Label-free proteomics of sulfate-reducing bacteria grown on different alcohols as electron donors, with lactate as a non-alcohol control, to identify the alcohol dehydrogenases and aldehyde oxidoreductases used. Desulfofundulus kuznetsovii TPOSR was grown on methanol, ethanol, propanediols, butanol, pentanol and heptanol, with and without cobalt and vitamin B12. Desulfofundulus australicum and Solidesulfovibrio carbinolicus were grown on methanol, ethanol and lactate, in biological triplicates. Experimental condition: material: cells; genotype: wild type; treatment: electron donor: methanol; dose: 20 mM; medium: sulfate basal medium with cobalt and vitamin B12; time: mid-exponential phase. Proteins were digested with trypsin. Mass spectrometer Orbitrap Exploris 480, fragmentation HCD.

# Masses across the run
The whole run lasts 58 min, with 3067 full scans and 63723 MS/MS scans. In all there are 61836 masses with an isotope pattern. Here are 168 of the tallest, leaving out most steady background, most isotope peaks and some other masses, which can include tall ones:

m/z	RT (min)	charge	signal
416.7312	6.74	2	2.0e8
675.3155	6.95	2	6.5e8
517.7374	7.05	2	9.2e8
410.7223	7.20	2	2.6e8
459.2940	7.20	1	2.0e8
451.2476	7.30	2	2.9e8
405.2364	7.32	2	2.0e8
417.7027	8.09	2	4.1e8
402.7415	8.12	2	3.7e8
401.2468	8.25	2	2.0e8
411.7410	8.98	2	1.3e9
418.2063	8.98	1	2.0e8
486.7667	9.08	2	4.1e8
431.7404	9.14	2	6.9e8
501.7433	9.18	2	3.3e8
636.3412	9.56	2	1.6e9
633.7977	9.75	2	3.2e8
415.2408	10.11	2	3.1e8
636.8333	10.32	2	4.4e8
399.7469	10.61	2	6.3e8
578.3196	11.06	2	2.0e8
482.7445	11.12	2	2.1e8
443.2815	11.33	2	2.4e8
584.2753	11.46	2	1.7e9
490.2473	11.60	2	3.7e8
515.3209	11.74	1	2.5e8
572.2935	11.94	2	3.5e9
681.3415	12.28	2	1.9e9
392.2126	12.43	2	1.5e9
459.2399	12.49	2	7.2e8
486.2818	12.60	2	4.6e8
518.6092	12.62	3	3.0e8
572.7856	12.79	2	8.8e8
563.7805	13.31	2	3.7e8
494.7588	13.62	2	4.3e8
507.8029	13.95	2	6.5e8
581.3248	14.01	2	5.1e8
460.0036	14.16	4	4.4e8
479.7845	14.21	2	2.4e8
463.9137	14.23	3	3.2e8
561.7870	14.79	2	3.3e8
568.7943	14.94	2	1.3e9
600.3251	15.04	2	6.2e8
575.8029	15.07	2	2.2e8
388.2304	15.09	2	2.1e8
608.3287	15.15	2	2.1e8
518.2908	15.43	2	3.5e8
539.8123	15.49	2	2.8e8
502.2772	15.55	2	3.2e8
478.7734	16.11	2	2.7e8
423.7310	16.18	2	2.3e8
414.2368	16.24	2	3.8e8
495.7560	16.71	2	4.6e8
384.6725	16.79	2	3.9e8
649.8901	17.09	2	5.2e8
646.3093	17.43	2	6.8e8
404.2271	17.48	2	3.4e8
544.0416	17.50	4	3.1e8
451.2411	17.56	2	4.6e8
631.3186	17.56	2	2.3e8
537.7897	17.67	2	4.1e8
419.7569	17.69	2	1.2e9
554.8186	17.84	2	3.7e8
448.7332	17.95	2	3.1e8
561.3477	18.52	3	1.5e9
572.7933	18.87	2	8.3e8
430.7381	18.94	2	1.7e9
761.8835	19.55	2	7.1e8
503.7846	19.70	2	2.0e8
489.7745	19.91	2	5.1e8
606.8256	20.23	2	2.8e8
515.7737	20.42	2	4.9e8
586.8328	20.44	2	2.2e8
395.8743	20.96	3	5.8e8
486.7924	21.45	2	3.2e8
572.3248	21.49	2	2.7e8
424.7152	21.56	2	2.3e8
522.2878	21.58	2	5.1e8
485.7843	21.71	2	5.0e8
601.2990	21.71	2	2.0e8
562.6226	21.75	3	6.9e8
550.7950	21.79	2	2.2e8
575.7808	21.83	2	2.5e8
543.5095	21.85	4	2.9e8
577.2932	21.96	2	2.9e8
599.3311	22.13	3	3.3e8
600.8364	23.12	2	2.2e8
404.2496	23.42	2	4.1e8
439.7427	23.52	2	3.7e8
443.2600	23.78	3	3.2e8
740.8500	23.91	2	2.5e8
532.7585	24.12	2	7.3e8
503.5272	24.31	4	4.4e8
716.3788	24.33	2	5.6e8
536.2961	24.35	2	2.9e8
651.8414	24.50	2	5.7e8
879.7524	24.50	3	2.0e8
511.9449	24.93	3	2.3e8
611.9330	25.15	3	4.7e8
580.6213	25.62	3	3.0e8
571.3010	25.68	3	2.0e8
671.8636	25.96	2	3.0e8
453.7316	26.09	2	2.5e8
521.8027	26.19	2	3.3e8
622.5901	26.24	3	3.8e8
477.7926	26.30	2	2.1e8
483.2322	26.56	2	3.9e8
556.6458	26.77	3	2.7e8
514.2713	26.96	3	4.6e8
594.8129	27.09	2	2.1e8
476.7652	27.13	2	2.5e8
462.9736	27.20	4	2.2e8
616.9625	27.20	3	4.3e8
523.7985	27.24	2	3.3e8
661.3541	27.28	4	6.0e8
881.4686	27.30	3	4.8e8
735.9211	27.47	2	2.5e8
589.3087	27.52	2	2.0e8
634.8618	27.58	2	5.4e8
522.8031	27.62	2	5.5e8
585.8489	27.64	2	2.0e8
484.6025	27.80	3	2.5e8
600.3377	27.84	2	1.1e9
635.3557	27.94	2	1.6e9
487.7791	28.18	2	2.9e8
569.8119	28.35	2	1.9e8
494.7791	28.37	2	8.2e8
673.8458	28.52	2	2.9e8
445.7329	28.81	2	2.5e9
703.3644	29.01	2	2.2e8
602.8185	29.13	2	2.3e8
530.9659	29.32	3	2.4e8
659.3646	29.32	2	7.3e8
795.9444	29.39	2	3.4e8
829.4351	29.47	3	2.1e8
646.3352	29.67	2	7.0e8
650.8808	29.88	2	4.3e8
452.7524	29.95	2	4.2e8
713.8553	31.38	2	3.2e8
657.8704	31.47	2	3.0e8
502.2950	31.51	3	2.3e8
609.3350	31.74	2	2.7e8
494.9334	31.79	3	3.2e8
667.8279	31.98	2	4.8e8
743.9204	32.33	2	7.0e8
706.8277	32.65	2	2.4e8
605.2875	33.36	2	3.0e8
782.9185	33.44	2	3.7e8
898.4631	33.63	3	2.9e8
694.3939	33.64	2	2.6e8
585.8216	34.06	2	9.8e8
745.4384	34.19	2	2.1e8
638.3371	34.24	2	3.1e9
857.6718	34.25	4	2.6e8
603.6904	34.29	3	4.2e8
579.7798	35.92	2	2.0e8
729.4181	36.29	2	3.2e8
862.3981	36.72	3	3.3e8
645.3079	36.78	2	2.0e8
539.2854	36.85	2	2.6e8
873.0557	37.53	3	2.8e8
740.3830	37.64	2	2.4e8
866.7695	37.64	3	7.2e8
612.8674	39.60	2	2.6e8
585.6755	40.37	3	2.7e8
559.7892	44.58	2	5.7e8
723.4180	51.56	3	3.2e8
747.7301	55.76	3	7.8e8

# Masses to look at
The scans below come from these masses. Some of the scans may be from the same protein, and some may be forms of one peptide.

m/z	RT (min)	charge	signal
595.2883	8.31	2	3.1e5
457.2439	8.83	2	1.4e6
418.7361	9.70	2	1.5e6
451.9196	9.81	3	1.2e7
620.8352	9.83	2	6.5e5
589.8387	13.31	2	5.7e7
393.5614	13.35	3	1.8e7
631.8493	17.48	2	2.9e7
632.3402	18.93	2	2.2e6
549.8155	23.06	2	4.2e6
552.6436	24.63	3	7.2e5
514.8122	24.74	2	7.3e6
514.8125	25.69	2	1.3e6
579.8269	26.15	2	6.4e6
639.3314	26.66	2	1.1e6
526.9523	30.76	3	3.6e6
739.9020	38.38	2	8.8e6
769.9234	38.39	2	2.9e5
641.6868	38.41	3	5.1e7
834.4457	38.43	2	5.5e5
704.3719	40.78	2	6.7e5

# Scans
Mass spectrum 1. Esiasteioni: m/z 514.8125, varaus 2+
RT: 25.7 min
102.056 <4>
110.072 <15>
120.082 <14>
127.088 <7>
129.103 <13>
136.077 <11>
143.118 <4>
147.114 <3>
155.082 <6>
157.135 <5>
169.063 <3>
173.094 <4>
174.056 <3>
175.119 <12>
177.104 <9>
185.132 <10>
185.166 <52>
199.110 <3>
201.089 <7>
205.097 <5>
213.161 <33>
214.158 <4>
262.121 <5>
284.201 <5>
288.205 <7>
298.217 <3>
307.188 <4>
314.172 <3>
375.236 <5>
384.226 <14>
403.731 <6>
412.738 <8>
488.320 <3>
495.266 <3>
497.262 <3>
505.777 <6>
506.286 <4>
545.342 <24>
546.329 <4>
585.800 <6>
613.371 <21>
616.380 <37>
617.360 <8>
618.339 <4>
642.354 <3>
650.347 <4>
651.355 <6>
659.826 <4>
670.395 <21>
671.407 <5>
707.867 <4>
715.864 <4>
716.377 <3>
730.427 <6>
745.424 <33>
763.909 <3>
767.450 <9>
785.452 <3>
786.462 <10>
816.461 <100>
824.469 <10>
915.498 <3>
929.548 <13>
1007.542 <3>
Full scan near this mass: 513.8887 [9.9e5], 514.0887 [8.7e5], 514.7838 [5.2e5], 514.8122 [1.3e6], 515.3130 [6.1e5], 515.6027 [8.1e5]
Assigned peaks: y1 (175.119); y2 (288.205); y3 (375.236); y4 (488.320); y5 (545.342); y6 (616.380); y7 (745.424); y8 (816.461); y9 (929.548); b2 (213.161); b3 (284.201); a2 (185.166); int AE-28 (173.094); int AE (201.089); int LAE (314.172); imm(E) (102.056)
Assignment: VLAEAGISIR - almost certain
Protein: Amino acid-binding protein (C3Y92_11745, A0A4P6HMB4, Solidesulfovibrio carbinolicus)

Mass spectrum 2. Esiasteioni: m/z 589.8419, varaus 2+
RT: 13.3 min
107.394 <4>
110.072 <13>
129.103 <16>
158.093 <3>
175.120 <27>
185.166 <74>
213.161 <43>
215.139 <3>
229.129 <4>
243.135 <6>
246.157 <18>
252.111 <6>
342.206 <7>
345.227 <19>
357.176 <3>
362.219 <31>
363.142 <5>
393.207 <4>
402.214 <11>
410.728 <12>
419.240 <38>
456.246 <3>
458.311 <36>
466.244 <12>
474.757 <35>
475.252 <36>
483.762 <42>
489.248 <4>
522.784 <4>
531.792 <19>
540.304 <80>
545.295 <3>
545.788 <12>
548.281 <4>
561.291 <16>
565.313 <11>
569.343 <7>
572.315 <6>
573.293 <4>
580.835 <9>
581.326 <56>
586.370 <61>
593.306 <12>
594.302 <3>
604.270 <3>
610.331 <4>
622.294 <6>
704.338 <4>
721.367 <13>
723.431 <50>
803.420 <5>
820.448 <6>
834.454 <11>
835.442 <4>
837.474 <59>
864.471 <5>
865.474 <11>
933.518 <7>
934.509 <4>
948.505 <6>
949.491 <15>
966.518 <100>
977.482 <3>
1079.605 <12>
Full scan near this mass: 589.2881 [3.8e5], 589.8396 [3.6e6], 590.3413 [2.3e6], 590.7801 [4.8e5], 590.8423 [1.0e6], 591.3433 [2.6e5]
Assigned peaks: y1 (175.120); y2 (246.157); y3 (345.227); y4 (458.311); y5 (586.370); y6 (723.431); y6^2 (362.219); y7 (837.474); y7^2 (419.240); y8 (966.518); y8^2 (483.762); y9 (1079.605); y9^2 (540.304); b2 (213.161); b3 (342.206); b4 (456.246); b5 (593.306); b6 (721.367); b7 (834.454); b8 (933.518); y1-17 (158.093); y2-17 (229.129); y5-17 (569.343); y7-17 (820.448); y7-17^2 (410.728); y8-18 (948.505); y8-17 (949.491); y8-18^2 (474.757); y8-17^2 (475.252); y9-17^2 (531.792); b6-17 (704.338); a2 (185.166); a5 (565.313); precursor-18^2 (580.835); precursor-17^2 (581.326); int LE-28 (215.139); int LE (243.135); int NH (252.111); int LEN (357.176); imm(H) (110.072)
Assignment: VLENHQLVAR - almost certain
Protein: Large ribosomal subunit protein bL17 (rplQ, A0A4P6HNR9, Solidesulfovibrio carbinolicus)

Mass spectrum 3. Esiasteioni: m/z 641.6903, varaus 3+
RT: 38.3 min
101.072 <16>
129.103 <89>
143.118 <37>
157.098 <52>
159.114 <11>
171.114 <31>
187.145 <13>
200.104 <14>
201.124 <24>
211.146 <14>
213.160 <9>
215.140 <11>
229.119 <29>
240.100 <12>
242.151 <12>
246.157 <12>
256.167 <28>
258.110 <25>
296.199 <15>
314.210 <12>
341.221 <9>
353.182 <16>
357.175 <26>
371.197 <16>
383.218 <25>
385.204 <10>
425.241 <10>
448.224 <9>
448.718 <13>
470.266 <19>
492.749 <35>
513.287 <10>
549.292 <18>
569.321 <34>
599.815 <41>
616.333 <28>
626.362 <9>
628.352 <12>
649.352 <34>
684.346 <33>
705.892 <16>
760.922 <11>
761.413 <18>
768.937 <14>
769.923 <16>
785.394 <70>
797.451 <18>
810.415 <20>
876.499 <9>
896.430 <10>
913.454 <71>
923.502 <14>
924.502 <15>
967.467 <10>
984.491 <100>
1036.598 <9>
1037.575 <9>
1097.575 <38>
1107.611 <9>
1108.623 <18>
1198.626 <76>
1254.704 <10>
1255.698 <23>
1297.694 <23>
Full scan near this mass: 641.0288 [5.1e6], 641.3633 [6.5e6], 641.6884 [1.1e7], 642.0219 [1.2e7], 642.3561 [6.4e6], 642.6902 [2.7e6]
Assigned peaks: y2 (246.157); y3 (383.218); y5 (569.321); y6 (684.346); y7 (785.394); y8 (913.454); y9 (984.491); y9^2 (492.749); y10 (1097.575); y10^2 (549.292); y11 (1198.626); y11^2 (599.815); y12 (1297.694); y12^2 (649.352); y13^2 (705.892); y14^2 (769.923); b2 (157.098); b3 (256.167); y8-17 (896.430); y8-18^2 (448.224); y8-17^2 (448.718); y9-17 (967.467); y14-18^2 (760.922); y14-17^2 (761.413); y17-18^2 (924.502); a2 (129.103); int TL-28 (187.145); int AQ (200.104); int VT (201.124); int LV (213.160); int TL (215.140); int VE (229.119); int EQ-18 (240.100); int QL (242.151); int EQ (258.110); int LVT-18 (296.199); int LVT (314.210); int QLV (341.221); int EQL-18 (353.182); int EQL (371.197); int VEQL (470.266); imm(Q) (101.072)
Assignment: GVVEQLVTLAQTDSVHAR - highly likely
Protein: Large ribosomal subunit protein bL17 (rplQ, A0A4P6HNR9, Solidesulfovibrio carbinolicus)

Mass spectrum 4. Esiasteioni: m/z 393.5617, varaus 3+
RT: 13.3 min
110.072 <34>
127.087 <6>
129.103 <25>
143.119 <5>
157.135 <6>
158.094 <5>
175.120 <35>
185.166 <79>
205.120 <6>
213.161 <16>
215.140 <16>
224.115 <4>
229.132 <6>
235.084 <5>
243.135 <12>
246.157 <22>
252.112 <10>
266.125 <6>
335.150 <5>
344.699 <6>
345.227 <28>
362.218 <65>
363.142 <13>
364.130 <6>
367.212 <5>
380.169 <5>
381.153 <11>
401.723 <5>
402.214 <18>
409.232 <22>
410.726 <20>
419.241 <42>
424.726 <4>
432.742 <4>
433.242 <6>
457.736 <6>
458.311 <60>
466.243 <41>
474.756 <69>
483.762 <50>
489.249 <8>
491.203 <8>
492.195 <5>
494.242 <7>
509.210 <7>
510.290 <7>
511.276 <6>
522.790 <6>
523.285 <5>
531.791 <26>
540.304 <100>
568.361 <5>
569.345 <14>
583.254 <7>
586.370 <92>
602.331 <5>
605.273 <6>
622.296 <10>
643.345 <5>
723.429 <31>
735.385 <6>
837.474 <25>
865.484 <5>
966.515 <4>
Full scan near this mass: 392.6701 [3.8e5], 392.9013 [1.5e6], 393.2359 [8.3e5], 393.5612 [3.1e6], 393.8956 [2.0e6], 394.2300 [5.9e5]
Same neutral mass as scan 2, at another charge and at about the same time. Shared peaks include scan 2's y5, y6, y6^2, y7, y7^2, y8, y8^2 and y9^2.
Assigned peaks: y1 (175.120); y2 (246.157); y3 (345.227); y4 (458.311); y5 (586.370); y6 (723.429); y6^2 (362.218); y7 (837.474); y7^2 (419.241); y8 (966.515); y8^2 (483.762); y9^2 (540.304); b2 (213.161); y1-17 (158.094); y2-17 (229.132); y5-17 (569.345); y7-17^2 (410.726); y8-18^2 (474.756); y9-17^2 (531.791); a2 (185.166); int LE-28 (215.140); int NH-28 (224.115); int LE (243.135); int NH (252.112); int HQ (266.125); int ENH-18 (363.142); int NHQ (380.169); int ENH (381.153); int ENHQ (509.210); imm(H) (110.072)
Assignment: VLENHQLVAR - almost certain
Protein: Large ribosomal subunit protein bL17 (rplQ, A0A4P6HNR9, Solidesulfovibrio carbinolicus)

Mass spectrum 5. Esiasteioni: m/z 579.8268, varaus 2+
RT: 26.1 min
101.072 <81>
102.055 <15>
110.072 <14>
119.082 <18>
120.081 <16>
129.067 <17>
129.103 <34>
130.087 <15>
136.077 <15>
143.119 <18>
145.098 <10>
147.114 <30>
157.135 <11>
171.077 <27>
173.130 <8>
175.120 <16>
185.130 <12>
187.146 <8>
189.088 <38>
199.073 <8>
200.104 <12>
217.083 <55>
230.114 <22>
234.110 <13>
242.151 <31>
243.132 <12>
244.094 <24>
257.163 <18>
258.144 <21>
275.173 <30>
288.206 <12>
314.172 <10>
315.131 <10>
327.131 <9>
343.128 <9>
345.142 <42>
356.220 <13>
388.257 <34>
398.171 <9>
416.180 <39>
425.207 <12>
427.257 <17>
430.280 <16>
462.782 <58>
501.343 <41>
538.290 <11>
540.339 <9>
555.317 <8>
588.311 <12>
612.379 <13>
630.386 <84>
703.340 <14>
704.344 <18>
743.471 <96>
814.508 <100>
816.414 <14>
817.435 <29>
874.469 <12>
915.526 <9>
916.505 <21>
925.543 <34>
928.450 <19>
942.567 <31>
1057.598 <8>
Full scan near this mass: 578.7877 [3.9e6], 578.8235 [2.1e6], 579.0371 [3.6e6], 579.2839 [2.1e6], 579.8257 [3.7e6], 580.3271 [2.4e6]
Assigned peaks: y1 (147.114); y2 (275.173); y3 (388.257); y4 (501.343); y5 (630.386); y6 (743.471); y7 (814.508); y8 (942.567); y9 (1057.598); b2 (217.083); b3 (345.142); b4 (416.180); y1-18 (129.103); y1-17 (130.087); y2-18 (257.163); y2-17 (258.144); y5-18 (612.379); y8-17 (925.543); y8-18^2 (462.782); b2-18 (199.073); b3-18 (327.131); b4-18 (398.171); a2 (189.088); int AI-28 (157.135); int AI (185.130); int QA (200.104); int LQ (242.151); int DQ (244.094); int AIE (314.172); int DQA (315.131); int IEL (356.220); int AIEL (427.257); imm(Q) (101.072); imm(E) (102.055)
Assignment: TDQAIELLQK - almost certain
Protein: Amino acid-binding protein (C3Y92_11745, A0A4P6HMB4, Solidesulfovibrio carbinolicus)

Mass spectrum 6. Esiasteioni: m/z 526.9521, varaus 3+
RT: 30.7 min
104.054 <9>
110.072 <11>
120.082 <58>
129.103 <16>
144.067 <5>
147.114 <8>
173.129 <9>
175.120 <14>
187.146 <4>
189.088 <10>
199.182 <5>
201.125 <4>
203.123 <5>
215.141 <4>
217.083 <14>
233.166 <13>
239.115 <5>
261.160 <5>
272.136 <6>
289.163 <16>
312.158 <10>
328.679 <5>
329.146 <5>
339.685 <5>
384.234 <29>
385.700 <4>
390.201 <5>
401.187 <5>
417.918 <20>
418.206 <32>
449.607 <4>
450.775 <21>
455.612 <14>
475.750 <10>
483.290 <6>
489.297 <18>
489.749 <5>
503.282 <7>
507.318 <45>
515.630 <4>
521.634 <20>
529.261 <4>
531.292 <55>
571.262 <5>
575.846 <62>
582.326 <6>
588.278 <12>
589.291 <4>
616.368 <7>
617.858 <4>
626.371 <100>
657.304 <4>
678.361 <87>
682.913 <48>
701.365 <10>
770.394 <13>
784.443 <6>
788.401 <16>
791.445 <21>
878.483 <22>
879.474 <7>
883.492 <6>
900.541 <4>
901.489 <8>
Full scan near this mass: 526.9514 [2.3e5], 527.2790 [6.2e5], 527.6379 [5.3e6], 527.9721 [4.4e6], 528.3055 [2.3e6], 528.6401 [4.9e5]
Assigned peaks: y1 (175.120); y2 (289.163); y3 (418.206); y4 (531.292); y5 (678.361); y5^2 (339.685); y6 (791.445); y7 (878.483); b5 (588.278); b6 (701.365); b7 (788.401); b8 (901.489); y2-17 (272.136); b5-17 (571.262); b7-18 (770.394); b7-18^2 (385.700); int AEQ (329.146); int FLE (390.201); imm(M) (104.054); imm(F) (120.082)
Assignment: MKAEQISIFLENR - almost certain
Protein: Amino acid-binding protein (C3Y92_11745, A0A4P6HMB4, Solidesulfovibrio carbinolicus)

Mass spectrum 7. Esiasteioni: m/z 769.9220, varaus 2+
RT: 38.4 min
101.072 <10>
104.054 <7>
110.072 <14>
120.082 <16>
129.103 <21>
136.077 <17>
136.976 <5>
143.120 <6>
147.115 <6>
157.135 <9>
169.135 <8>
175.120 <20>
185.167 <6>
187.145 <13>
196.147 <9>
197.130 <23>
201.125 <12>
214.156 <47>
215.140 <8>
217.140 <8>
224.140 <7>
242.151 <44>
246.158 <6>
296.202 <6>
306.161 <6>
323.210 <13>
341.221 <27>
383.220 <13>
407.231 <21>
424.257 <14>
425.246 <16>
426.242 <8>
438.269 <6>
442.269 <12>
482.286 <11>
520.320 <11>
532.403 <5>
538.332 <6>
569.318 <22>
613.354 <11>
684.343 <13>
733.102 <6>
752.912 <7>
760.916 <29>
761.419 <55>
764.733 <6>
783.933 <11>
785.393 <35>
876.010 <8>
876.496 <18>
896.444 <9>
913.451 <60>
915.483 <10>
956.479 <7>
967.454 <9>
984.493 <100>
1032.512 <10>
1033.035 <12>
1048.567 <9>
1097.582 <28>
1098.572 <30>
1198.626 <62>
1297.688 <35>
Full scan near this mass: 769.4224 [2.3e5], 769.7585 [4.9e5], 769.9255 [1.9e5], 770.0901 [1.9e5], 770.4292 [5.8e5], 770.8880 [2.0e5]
Against scan 3, the neutral mass is about 384.22 Da lighter. The two peak together, so the shorter may have broken off the longer in the ion source. The peaks in common include that scan's y5, y6, y7, y8, y9, y10, y11 and y12.
Assigned peaks: y1 (175.120); y2 (246.158); y3 (383.220); y4 (482.286); y5 (569.318); y6 (684.343); y7 (785.393); y8 (913.451); y9 (984.493); y10 (1097.582); y11 (1198.626); y12 (1297.688); b2 (242.151); b3 (341.221); b4 (442.269); y9-17 (967.454); b2-18 (224.140); b3-18 (323.210); b4-18 (424.257); b4-17 (425.246); b5-17 (538.332); a1 (101.072); a2 (214.156); precursor-18^2 (760.916); precursor-17^2 (761.419); int TL-28 (187.145); int TL-18 (197.130); int VT (201.125); int TL (215.140); imm(H) (110.072)
Assignment: QLVTLAQTDSVHAR - almost certain
Protein: Large ribosomal subunit protein bL17 (rplQ, A0A4P6HNR9, Solidesulfovibrio carbinolicus)

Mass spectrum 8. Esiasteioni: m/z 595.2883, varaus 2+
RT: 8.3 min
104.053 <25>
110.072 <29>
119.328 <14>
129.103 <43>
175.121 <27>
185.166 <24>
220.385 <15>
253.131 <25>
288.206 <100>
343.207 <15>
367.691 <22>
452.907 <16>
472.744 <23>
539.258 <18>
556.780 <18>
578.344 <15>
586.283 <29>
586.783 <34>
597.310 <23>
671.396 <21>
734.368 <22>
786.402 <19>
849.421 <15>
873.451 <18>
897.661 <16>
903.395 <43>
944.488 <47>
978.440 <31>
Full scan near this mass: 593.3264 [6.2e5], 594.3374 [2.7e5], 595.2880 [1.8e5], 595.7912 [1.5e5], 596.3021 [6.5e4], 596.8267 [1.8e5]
Assigned peaks: y1 (175.121); y3 (343.207); y6 (671.396); y7 (786.402); y8 (873.451); y9 (944.488); y9^2 (472.744); precursor-18^2 (586.283); precursor-17^2 (586.783); imm(M) (104.053)
Assignment: MNASDAEKPAR - almost certain
Protein: DUF362 domain-containing protein (C3Y92_14445, A0A4P6HNK6, Solidesulfovibrio carbinolicus)

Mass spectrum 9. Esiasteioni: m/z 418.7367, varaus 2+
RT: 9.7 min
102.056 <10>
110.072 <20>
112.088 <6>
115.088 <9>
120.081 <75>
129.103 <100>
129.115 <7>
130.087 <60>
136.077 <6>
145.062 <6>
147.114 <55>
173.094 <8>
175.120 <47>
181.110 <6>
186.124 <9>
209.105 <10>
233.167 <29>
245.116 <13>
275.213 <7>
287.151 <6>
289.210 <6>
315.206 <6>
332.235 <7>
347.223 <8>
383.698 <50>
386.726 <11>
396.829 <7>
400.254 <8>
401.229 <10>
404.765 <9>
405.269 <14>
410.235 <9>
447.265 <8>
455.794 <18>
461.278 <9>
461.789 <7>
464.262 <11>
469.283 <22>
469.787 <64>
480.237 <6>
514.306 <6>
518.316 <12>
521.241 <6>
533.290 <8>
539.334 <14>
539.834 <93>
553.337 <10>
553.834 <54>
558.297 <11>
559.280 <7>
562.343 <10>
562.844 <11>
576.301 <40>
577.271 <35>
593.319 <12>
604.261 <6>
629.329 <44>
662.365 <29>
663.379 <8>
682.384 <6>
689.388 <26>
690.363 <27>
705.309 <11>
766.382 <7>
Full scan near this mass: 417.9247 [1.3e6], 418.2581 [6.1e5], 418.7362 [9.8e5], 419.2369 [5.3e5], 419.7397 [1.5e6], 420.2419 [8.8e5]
Assigned peaks: -
Assignment: no confident match

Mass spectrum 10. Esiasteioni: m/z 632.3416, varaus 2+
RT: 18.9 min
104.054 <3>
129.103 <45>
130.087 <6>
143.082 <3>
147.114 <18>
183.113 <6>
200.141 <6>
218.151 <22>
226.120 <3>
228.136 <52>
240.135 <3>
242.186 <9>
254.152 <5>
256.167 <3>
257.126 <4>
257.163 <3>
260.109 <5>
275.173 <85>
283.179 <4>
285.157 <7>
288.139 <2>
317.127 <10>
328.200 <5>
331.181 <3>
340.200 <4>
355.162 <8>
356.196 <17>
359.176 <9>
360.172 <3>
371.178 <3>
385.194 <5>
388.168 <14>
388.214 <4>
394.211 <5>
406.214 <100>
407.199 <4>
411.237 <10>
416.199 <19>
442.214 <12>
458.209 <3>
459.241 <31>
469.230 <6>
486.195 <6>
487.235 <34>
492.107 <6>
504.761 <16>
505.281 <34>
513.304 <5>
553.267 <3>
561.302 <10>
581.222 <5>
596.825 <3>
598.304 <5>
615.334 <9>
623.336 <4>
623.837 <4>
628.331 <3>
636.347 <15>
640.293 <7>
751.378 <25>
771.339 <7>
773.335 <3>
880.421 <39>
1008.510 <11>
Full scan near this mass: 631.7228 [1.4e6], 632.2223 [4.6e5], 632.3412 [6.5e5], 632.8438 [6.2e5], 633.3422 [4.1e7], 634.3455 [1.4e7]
Assigned peaks: y6 (636.347); y7 (751.378); y8 (880.421); y9 (1008.510); y9^2 (504.761); y10^2 (561.302); y11^2 (596.825); b2 (143.082); b3 (256.167); b5 (513.304); b6 (628.331); precursor-18^2 (623.336); precursor-18^2 isotope (623.837)
Assignment: AALKEN(deam)GFTVGR - almost certain
Protein: Amino acid-binding protein (C3Y92_11745, A0A4P6HMB4, Solidesulfovibrio carbinolicus)

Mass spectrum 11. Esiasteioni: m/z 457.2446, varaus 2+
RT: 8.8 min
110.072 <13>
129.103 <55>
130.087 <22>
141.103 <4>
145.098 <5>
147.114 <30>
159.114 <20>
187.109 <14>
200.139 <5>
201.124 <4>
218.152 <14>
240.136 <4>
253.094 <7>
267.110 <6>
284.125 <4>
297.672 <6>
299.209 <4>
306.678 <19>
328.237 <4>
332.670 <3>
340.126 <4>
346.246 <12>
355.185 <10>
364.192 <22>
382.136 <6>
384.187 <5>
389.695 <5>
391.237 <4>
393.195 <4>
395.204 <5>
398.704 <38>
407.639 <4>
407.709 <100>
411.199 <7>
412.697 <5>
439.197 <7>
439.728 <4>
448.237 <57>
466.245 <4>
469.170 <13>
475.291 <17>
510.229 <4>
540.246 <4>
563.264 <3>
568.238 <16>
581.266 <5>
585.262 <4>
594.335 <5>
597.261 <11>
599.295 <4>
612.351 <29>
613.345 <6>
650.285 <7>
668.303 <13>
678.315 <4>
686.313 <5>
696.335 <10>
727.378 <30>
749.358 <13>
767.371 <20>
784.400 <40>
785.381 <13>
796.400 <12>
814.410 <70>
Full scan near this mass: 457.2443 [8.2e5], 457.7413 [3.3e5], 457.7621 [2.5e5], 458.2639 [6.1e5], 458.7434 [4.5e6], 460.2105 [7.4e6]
Assigned peaks: y1 (147.114); y2 (218.152); y3 (346.246); y4 (475.291); y5 (612.351); y5^2 (306.678); y6 (727.378); y6^2 (364.192); y7 (814.410); y7^2 (407.709); b2 (187.109); b4 (439.197); b5 (568.238); b6 (696.335); b7 (767.371); b7^2 (384.187); y1-18 (129.103); y1-17 (130.087); y2-18 (200.139); y2-17 (201.124); y3-18 (328.237); y5-18 (594.335); y5-18^2 (297.672); y6-18^2 (355.185); y7-18 (796.400); y7-18^2 (398.704); b3-18 (284.125); b7-18 (749.358); a2 (159.114); a4 (411.199); a5 (540.246); precursor-18^2 (448.237); int DH (253.094); int HE (267.110); int SDH (340.126); int DHE (382.136); int HEK (395.204); int HEKA (466.245); int SDHE (469.170); imm(H) (110.072)
Assignment: VSDHEKAK - almost certain
Protein: Amino acid-binding protein (C3Y92_11745, A0A4P6HMB4, Solidesulfovibrio carbinolicus)

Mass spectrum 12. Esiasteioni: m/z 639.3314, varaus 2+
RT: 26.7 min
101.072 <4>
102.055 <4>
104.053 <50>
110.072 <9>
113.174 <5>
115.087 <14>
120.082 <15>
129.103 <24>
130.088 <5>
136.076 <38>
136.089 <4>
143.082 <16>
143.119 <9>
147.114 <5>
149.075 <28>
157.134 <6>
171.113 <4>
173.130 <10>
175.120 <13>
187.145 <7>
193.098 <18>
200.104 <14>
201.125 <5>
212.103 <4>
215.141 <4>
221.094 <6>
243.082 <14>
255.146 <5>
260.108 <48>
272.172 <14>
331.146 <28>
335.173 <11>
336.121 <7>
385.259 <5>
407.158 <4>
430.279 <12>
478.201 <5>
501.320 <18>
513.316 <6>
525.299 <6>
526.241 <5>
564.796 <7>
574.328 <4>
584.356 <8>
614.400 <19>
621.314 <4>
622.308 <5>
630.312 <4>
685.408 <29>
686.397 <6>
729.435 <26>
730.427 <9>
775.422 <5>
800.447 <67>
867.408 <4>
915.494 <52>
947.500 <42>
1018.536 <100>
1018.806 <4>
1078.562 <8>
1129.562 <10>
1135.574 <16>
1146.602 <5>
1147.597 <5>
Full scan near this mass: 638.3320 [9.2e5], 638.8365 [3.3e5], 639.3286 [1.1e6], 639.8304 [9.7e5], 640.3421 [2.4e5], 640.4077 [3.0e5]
Assigned peaks: y1 (175.120); y4 (430.279); y5 (501.320); y6 (614.400); y7 (729.435); y9 (915.494); y10 (1078.562); y11 (1135.574); b2 (143.082); b3 (200.104); b5 (478.201); a2 (115.087); int GYD (336.121); int AGYD (407.158); imm(Y) (136.076)
Assignment: AAGYDADLAGVVR - almost certain
Protein: DUF362 domain-containing protein (C3Y92_14445, A0A4P6HNK6, Solidesulfovibrio carbinolicus)

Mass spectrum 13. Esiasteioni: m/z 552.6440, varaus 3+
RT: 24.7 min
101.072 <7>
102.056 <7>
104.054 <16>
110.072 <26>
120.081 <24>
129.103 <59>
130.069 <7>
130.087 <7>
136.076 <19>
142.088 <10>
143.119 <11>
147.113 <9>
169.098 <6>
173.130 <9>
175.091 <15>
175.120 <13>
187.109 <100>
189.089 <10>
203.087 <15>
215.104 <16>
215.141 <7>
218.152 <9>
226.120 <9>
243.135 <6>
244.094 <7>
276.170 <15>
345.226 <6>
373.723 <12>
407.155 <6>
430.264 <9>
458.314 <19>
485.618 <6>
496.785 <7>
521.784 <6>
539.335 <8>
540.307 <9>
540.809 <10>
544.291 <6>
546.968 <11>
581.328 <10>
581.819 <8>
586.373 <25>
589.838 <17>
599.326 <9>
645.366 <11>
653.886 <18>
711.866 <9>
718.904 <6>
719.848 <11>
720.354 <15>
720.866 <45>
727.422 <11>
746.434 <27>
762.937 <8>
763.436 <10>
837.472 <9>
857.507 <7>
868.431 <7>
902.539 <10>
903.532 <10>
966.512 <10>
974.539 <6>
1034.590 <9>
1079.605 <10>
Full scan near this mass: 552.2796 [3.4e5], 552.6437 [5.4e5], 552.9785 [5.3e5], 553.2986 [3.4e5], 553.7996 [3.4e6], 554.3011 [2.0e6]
Relative to scan 2, this peptide measures about 477.24 Da heavier. The peaks in common include that scan's y1, y3, y4, y5, y7, y8, y9 and y9^2.
Assigned peaks: y1 (175.120); y3 (345.226); y4 (458.314); y5 (586.373); y7 (837.472); y8 (966.512); y9 (1079.605); y9^2 (540.307); y10^2 (589.838); y11^2 (653.886); y12^2 (727.422); y13^2 (762.937); b2 (203.087); y10-17^2 (581.328); y11-17^2 (645.366); y12-17^2 (718.904); a2 (175.091); precursor-17^3 (546.968); imm(Q) (101.072); imm(E) (102.056); imm(M) (104.054); imm(H) (110.072); imm(F) (120.081); y9^2 isotope (540.809); y13^2 isotope (763.436)
Assignment: MAFKVLENHQLVAR - almost certain
Protein: Large ribosomal subunit protein bL17 (rplQ, A0A4P6HNR9, Solidesulfovibrio carbinolicus)

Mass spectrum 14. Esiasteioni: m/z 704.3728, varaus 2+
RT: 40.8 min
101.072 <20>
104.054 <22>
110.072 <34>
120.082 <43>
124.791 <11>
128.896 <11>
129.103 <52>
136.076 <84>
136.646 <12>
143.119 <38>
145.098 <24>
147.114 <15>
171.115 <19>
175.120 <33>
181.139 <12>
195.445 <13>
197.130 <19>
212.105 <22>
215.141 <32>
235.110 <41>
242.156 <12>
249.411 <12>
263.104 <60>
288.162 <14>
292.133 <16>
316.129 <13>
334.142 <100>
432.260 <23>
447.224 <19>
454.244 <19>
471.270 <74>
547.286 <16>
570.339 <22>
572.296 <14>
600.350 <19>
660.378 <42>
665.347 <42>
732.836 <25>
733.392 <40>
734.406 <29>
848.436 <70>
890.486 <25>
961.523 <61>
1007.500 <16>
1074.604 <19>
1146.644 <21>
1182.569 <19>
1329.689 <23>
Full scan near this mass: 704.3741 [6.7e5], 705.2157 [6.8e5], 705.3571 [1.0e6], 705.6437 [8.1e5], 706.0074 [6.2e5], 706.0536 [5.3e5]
Assigned peaks: y1 (175.120); y4 (471.270); y5 (570.339); y7 (848.436); y8 (961.523); y9 (1074.604); b2 (263.104); b3 (334.142); b4 (447.224); y4-17 (454.244); b3-18 (316.129); a2 (235.110); int VP (197.130); imm(Q) (101.072); imm(F) (120.082); imm(Y) (136.076)
Assignment: DFALLDYVPAQR - almost certain
Protein: DUF362 domain-containing protein (C3Y92_14445, A0A4P6HNK6, Solidesulfovibrio carbinolicus)

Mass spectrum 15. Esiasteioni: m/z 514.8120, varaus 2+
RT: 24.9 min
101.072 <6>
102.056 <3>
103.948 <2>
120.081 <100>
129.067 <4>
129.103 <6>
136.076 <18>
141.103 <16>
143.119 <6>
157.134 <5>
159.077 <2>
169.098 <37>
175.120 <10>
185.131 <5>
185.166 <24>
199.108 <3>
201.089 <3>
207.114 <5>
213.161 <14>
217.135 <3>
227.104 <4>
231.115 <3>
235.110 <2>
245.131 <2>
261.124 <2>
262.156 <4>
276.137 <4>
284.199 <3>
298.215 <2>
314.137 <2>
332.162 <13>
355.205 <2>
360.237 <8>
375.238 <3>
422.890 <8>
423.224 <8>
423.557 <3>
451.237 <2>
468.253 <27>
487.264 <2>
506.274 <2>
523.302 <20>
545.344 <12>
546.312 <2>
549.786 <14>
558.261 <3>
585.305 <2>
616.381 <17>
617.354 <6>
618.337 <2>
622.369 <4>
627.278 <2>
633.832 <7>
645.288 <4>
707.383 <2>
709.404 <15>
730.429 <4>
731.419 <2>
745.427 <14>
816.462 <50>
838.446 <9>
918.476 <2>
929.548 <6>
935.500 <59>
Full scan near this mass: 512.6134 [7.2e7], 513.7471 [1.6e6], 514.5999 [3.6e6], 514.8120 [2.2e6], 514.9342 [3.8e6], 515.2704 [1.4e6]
Same precursor as scan 1. The peaks in common include that scan's b3, y1, y3, y5, y6, y7, y8 and y9.
Assigned peaks: y1 (175.120); y3 (375.238); y5 (545.344); y6 (616.381); y7 (745.427); y8 (816.462); y9 (929.548); b2 (213.161); b3 (284.199); a2 (185.166); imm(E) (102.056)
Assignment: VLAEAGISIR - almost certain
Protein: Amino acid-binding protein (C3Y92_11745, A0A4P6HMB4, Solidesulfovibrio carbinolicus)
Probably mixed in: GAFPAYPESVYGKR, 3+, precursor 514.60. Ions: b2 (129.067); b3 (276.137); y3 (360.237); y4 (523.302); y5 (622.369); y6 (709.404); y7 (838.446); y8 (935.500)

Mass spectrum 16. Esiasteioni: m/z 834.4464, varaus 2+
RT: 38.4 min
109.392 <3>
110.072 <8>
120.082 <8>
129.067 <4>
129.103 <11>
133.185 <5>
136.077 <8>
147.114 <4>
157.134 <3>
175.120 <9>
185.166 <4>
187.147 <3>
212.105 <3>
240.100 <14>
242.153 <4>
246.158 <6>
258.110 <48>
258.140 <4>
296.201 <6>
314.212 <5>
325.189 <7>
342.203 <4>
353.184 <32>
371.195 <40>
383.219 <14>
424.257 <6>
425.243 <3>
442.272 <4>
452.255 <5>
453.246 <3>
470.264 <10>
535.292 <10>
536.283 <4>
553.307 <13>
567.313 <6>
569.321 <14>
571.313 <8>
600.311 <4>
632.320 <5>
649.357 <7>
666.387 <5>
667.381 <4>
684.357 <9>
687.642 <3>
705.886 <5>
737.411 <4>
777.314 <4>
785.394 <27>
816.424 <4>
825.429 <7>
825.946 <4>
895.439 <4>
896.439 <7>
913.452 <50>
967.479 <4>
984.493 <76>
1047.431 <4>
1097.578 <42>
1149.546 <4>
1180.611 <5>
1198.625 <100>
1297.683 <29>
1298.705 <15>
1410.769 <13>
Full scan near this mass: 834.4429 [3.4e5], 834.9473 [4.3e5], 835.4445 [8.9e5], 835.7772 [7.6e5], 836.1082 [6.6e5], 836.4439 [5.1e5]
Relative to scan 7, this peptide measures about 129.05 Da heavier. Recurring here: scan 7's y5, y6, y7, y8, y9, y10, y11 and y12. Shifted by that mass: that scan's b2 to 371.195 (b3 here), b3 to 470.264 (b4 here), b4 to 571.313 (b5 here).
Assigned peaks: y1 (175.120); y2 (246.158); y3 (383.219); y5 (569.321); y6 (684.357); y7 (785.394); y8 (913.452); y9 (984.493); y10 (1097.578); y11 (1198.625); y12 (1297.683); y12^2 (649.357); y13 (1410.769); y13^2 (705.886); b2 (258.110); b3 (371.195); b4 (470.264); b5 (571.313); y8-18 (895.439); y8-17 (896.439); y9-17 (967.479); y11-18 (1180.611); b2-18 (240.100); b3-18 (353.184); b4-18 (452.255); b5-18 (553.307); b6-18 (666.387); a4 (442.272); precursor-18^2 (825.429); int QL (242.153); int LVT-18 (296.201); int LVT (314.212); imm(H) (110.072)
Assignment: EQLVTLAQTDSVHAR - almost certain
Protein: Large ribosomal subunit protein bL17 (rplQ, A0A4P6HNR9, Solidesulfovibrio carbinolicus)

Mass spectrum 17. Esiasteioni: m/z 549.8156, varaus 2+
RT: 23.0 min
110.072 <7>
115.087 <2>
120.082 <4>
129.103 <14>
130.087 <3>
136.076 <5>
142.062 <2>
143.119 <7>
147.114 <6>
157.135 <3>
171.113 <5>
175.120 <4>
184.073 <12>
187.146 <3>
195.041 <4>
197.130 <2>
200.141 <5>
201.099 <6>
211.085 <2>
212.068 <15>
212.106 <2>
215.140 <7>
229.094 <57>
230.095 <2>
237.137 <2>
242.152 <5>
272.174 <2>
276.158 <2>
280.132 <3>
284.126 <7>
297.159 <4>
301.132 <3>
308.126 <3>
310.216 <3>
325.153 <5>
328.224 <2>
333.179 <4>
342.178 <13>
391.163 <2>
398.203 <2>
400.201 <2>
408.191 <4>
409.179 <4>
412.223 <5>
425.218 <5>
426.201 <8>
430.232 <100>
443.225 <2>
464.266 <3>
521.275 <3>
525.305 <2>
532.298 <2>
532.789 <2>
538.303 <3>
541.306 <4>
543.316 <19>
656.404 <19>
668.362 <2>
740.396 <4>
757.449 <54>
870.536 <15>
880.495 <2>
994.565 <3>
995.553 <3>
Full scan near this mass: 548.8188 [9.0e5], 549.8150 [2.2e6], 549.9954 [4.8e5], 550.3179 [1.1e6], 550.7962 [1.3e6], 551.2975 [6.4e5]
Assigned peaks: y1 (147.114); y2 (276.158); y3 (333.179); y4 (430.232); y5 (543.316); y6 (656.404); y7 (757.449); y8 (870.536); b2 (229.094); b3 (342.178); b4 (443.225); y1-18 (129.103); y1-17 (130.087); y4-18 (412.223); y5-18 (525.305); b2-18 (211.085); b2-17 (212.068); b3-17 (325.153); b4-18 (425.218); b4-17 (426.201); b5-18 (538.303); a2 (201.099); precursor-17^2 (541.306); int IT-28 (187.146); int IT-18 (197.130); int IT (215.140); int PGE (284.126); int ITI-18 (310.216); int ITI (328.224)
Assignment: NNITIIPGEK - almost certain
Protein: Amino acid-binding protein (C3Y92_11745, A0A4P6HMB4, Solidesulfovibrio carbinolicus)

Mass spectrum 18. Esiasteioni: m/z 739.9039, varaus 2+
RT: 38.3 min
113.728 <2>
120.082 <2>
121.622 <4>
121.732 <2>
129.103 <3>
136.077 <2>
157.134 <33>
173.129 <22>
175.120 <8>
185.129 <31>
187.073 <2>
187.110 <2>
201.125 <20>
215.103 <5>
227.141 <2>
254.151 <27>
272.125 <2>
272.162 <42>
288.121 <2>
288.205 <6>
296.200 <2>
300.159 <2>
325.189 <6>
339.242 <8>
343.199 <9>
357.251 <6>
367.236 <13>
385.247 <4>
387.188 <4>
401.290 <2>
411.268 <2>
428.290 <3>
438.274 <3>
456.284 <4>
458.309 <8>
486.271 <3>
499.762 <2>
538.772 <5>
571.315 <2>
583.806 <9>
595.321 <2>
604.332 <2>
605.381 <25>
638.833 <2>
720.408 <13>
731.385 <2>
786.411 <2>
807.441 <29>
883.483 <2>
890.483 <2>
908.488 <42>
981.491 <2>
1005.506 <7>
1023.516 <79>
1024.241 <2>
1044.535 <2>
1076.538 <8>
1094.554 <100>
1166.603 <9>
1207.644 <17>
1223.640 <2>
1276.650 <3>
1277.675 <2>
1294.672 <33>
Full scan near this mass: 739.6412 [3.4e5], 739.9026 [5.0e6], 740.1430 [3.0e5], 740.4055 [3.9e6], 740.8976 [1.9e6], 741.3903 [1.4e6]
Assigned peaks: y1 (175.120); y2 (288.205); y3 (401.290); y4 (458.309); y5 (605.381); y6 (720.408); y7 (807.441); y8 (908.488); y9 (1023.516); y10 (1094.554); y11 (1207.644); y12 (1294.672); b2 (185.129); b3 (272.162); b4 (385.247); b5 (456.284); b6 (571.315); y8-18 (890.483); y9-18 (1005.506); y10-18 (1076.538); y10-18^2 (538.772); y11-18^2 (595.321); y12-18 (1276.650); y12-18^2 (638.833); b3-18 (254.151); b4-18 (367.236); b5-18 (438.274); a2 (157.134); a4 (357.251); a5 (428.290); precursor-17^2 (731.385); int LS-28 (173.129); int AD (187.073); int LS (201.125); int ADT (288.121); int LAD (300.159); int SLAD (387.188); imm(F) (120.082)
Assignment: ALSLADTSDFGILR - almost certain
Protein: Amino acid-binding protein (C3Y92_11745, A0A4P6HMB4, Solidesulfovibrio carbinolicus)

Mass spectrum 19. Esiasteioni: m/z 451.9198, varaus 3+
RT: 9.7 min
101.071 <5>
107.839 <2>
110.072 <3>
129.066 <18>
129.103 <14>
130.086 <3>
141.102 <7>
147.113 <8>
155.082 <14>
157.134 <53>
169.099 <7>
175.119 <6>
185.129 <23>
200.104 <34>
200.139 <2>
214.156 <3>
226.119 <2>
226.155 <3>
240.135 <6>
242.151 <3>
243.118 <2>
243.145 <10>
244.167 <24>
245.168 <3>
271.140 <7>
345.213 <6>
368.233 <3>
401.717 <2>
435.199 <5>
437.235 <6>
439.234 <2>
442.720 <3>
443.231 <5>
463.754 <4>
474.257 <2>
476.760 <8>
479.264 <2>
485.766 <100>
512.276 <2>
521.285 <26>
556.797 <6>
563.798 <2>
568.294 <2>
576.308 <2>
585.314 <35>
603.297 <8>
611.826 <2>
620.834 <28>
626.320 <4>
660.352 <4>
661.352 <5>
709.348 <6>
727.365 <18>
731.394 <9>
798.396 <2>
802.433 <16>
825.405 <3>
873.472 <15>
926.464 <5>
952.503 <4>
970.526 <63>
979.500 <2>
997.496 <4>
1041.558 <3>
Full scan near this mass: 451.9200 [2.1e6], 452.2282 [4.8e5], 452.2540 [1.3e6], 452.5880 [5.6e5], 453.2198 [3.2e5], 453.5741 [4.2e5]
Assigned peaks: y1 (147.113); y2 (244.167); y3 (345.213); y4 (474.257); y5 (603.297); y6 (731.394); y7 (802.433); y7^2 (401.717); y8 (873.472); y8^2 (437.235); y9 (970.526); y9^2 (485.766); y10 (1041.558); y10^2 (521.285); y11^2 (556.797); y12^2 (585.314); y13^2 (620.834); b2 (185.129); b3 (242.151); y1-18 (129.103); y1-17 (130.086); y2-18 (226.155); y9-18 (952.503); y9-18^2 (476.760); y10-18^2 (512.276); y12-18^2 (576.308); y13-18^2 (611.826); a2 (157.134); a3 (214.156); int AG-28 (101.071); int AG (129.066); int AP-28 (141.102); int AP (169.099); int AGA (200.104); int AK (200.139); int AAP (240.135); int AGAA (271.140); int PAAK (368.233); int PAAKEE (626.320)
Assignment: LAGAAPAAKEETPK - almost certain
Protein: Large ribosomal subunit protein bL17 (rplQ, A0A4P6HNR9, Solidesulfovibrio carbinolicus)

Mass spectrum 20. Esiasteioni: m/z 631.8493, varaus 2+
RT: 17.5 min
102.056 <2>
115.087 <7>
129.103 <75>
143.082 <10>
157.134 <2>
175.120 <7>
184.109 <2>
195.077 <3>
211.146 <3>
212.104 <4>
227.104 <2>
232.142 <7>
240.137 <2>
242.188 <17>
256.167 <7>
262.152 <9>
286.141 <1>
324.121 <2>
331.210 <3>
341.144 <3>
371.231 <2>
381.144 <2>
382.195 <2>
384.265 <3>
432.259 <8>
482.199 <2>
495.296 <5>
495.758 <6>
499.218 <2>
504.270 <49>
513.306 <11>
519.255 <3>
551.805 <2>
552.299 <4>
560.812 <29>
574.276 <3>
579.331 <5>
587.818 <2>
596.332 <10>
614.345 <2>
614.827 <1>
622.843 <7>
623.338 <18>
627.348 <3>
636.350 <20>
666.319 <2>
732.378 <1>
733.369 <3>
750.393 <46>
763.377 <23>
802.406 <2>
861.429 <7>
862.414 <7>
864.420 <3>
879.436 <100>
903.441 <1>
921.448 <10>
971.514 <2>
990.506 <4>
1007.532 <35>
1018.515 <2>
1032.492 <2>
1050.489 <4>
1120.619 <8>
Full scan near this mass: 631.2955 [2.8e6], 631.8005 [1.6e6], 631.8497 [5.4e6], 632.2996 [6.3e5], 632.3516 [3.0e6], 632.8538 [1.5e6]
Compared with scan 10, this peptide measures about 0.98 Da lighter. Shared peaks include scan 10's b2, b3, b5 and y6. Shifted by that mass, divided by the ion's charge: scan 10's b6 to 627.348, y7 to 750.393, y8 to 879.436, y9 to 1007.532, y9^2 to 504.270.
Assigned peaks: y1 (175.120); y2 (232.142); y3 (331.210); y4 (432.259); y5 (579.331); y6 (636.350); y7 (750.393); y8 (879.436); y9 (1007.532); y9^2 (504.270); y10 (1120.619); y10^2 (560.812); y11^2 (596.332); b2 (143.082); b3 (256.167); b4 (384.265); b5 (513.306); b6 (627.348); y7-18 (732.378); y7-17 (733.369); y8-18 (861.429); y8-17 (862.414); y9-17 (990.506); y9-17^2 (495.758); y10-18^2 (551.805); y10-17^2 (552.299); y11-17^2 (587.818); b5-18 (495.296); a2 (115.087); precursor-18^2 (622.843); precursor-17^2 (623.338); int LK (242.188); int LKE (371.231); imm(E) (102.056)
Assignment: AALKENGFTVGR - almost certain
Protein: Amino acid-binding protein (C3Y92_11745, A0A4P6HMB4, Solidesulfovibrio carbinolicus)
Probably mixed in: NPEGTPFAADSR, 2+, precursor 631.30. Ions: b2 (212.104); y2 (262.152); b3 (341.144); b5 (499.218); y5 (519.255); y7 (763.377); y8 (864.420); y9 (921.448); y10 (1050.489)

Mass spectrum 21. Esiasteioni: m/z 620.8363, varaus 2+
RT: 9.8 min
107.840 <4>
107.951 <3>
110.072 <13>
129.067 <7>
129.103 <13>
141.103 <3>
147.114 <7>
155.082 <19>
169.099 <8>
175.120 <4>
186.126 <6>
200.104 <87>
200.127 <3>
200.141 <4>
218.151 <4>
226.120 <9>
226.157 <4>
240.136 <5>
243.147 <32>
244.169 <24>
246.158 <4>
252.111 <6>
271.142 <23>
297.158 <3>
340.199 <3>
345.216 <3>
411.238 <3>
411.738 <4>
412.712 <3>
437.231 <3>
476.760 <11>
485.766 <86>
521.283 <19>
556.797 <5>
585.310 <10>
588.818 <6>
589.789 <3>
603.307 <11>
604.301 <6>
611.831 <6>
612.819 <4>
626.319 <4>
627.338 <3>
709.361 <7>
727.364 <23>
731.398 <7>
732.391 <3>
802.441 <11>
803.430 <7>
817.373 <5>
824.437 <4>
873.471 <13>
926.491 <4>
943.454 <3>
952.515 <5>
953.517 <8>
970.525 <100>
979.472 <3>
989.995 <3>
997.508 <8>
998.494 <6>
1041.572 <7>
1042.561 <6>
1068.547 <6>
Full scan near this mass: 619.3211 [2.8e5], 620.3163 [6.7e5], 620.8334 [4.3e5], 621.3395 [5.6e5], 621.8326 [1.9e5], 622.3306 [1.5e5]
Compared with scan 19, this peptide measures about 113.08 Da lighter. The two peak together, so the shorter may have broken off the longer in the ion source. The peaks in common include scan 19's y8, y8^2, y9, y9^2, y10, y10^2, y11^2 and y12^2. Moved by the same mass: scan 19's b3 to 129.067 (b2 here).
Assigned peaks: y1 (147.114); y2 (244.169); y3 (345.216); y5 (603.307); y6 (731.398); y7 (802.441); y8 (873.471); y8^2 (437.231); y9 (970.525); y9^2 (485.766); y10 (1041.572); y10^2 (521.283); y11^2 (556.797); y12^2 (585.310); b2 (129.067); b3 (200.104); b4 (271.142); b11 (997.508); y1-18 (129.103); y2-18 (226.157); y9-18 (952.515); y9-17 (953.517); y9-18^2 (476.760); b11-18 (979.472); a4 (243.147); precursor-18^2 (611.831); int AP-28 (141.103); int AP (169.099); int AK (200.141); int AAP (240.136); int GAAP (297.158); int PAAKEE (626.319)
Assignment: AGAAPAAKEETPK - almost certain
Protein: Large ribosomal subunit protein bL17 (rplQ, A0A4P6HNR9, Solidesulfovibrio carbinolicus)

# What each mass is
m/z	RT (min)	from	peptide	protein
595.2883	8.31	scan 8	MNASDAEKPAR	DUF362 domain-containing protein (A0A4P6HNK6)
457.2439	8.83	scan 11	VSDHEKAK	Amino acid-binding protein (A0A4P6HMB4)
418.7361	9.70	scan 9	not assigned	-
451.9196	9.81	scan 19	LAGAAPAAKEETPK	rplQ
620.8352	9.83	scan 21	AGAAPAAKEETPK	rplQ
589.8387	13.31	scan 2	VLENHQLVAR	rplQ
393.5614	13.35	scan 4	VLENHQLVAR	rplQ
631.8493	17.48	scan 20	AALKENGFTVGR	Amino acid-binding protein (A0A4P6HMB4)
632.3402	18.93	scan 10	AALKEN(deam)GFTVGR	Amino acid-binding protein (A0A4P6HMB4)
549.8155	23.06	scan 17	NNITIIPGEK	Amino acid-binding protein (A0A4P6HMB4)
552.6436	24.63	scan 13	MAFKVLENHQLVAR	rplQ
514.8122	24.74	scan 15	VLAEAGISIR	Amino acid-binding protein (A0A4P6HMB4)
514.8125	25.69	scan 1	VLAEAGISIR	Amino acid-binding protein (A0A4P6HMB4)
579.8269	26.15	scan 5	TDQAIELLQK	Amino acid-binding protein (A0A4P6HMB4)
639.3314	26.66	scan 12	AAGYDADLAGVVR	DUF362 domain-containing protein (A0A4P6HNK6)
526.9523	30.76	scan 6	MKAEQISIFLENR	Amino acid-binding protein (A0A4P6HMB4)
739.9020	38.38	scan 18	ALSLADTSDFGILR	Amino acid-binding protein (A0A4P6HMB4)
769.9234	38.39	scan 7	QLVTLAQTDSVHAR	rplQ
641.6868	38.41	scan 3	GVVEQLVTLAQTDSVHAR	rplQ
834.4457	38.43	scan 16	EQLVTLAQTDSVHAR	rplQ
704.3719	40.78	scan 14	DFALLDYVPAQR	DUF362 domain-containing protein (A0A4P6HNK6)

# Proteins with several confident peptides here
- Scans 1, 5, 6, 10, 11, 15, 17, 18 and 20: 7 peptides of Amino acid-binding protein (C3Y92_11745, A0A4P6HMB4, Solidesulfovibrio carbinolicus). These scans cover residues 1-13, 23-46, 49-68 and 120-139 of its 143 residues.
- Scans 2, 3, 4, 7, 13, 16, 19 and 21: 7 peptides of Large ribosomal subunit protein bL17 (rplQ, A0A4P6HNR9, Solidesulfovibrio carbinolicus). These scans cover residues 46-63, 65-78 and 119-132 of its 138 residues.
- Scans 8, 12 and 14: 3 peptides of DUF362 domain-containing protein (C3Y92_14445, A0A4P6HNK6, Solidesulfovibrio carbinolicus). These scans cover residues 1-11, 52-64 and 324-335 of its 341 residues.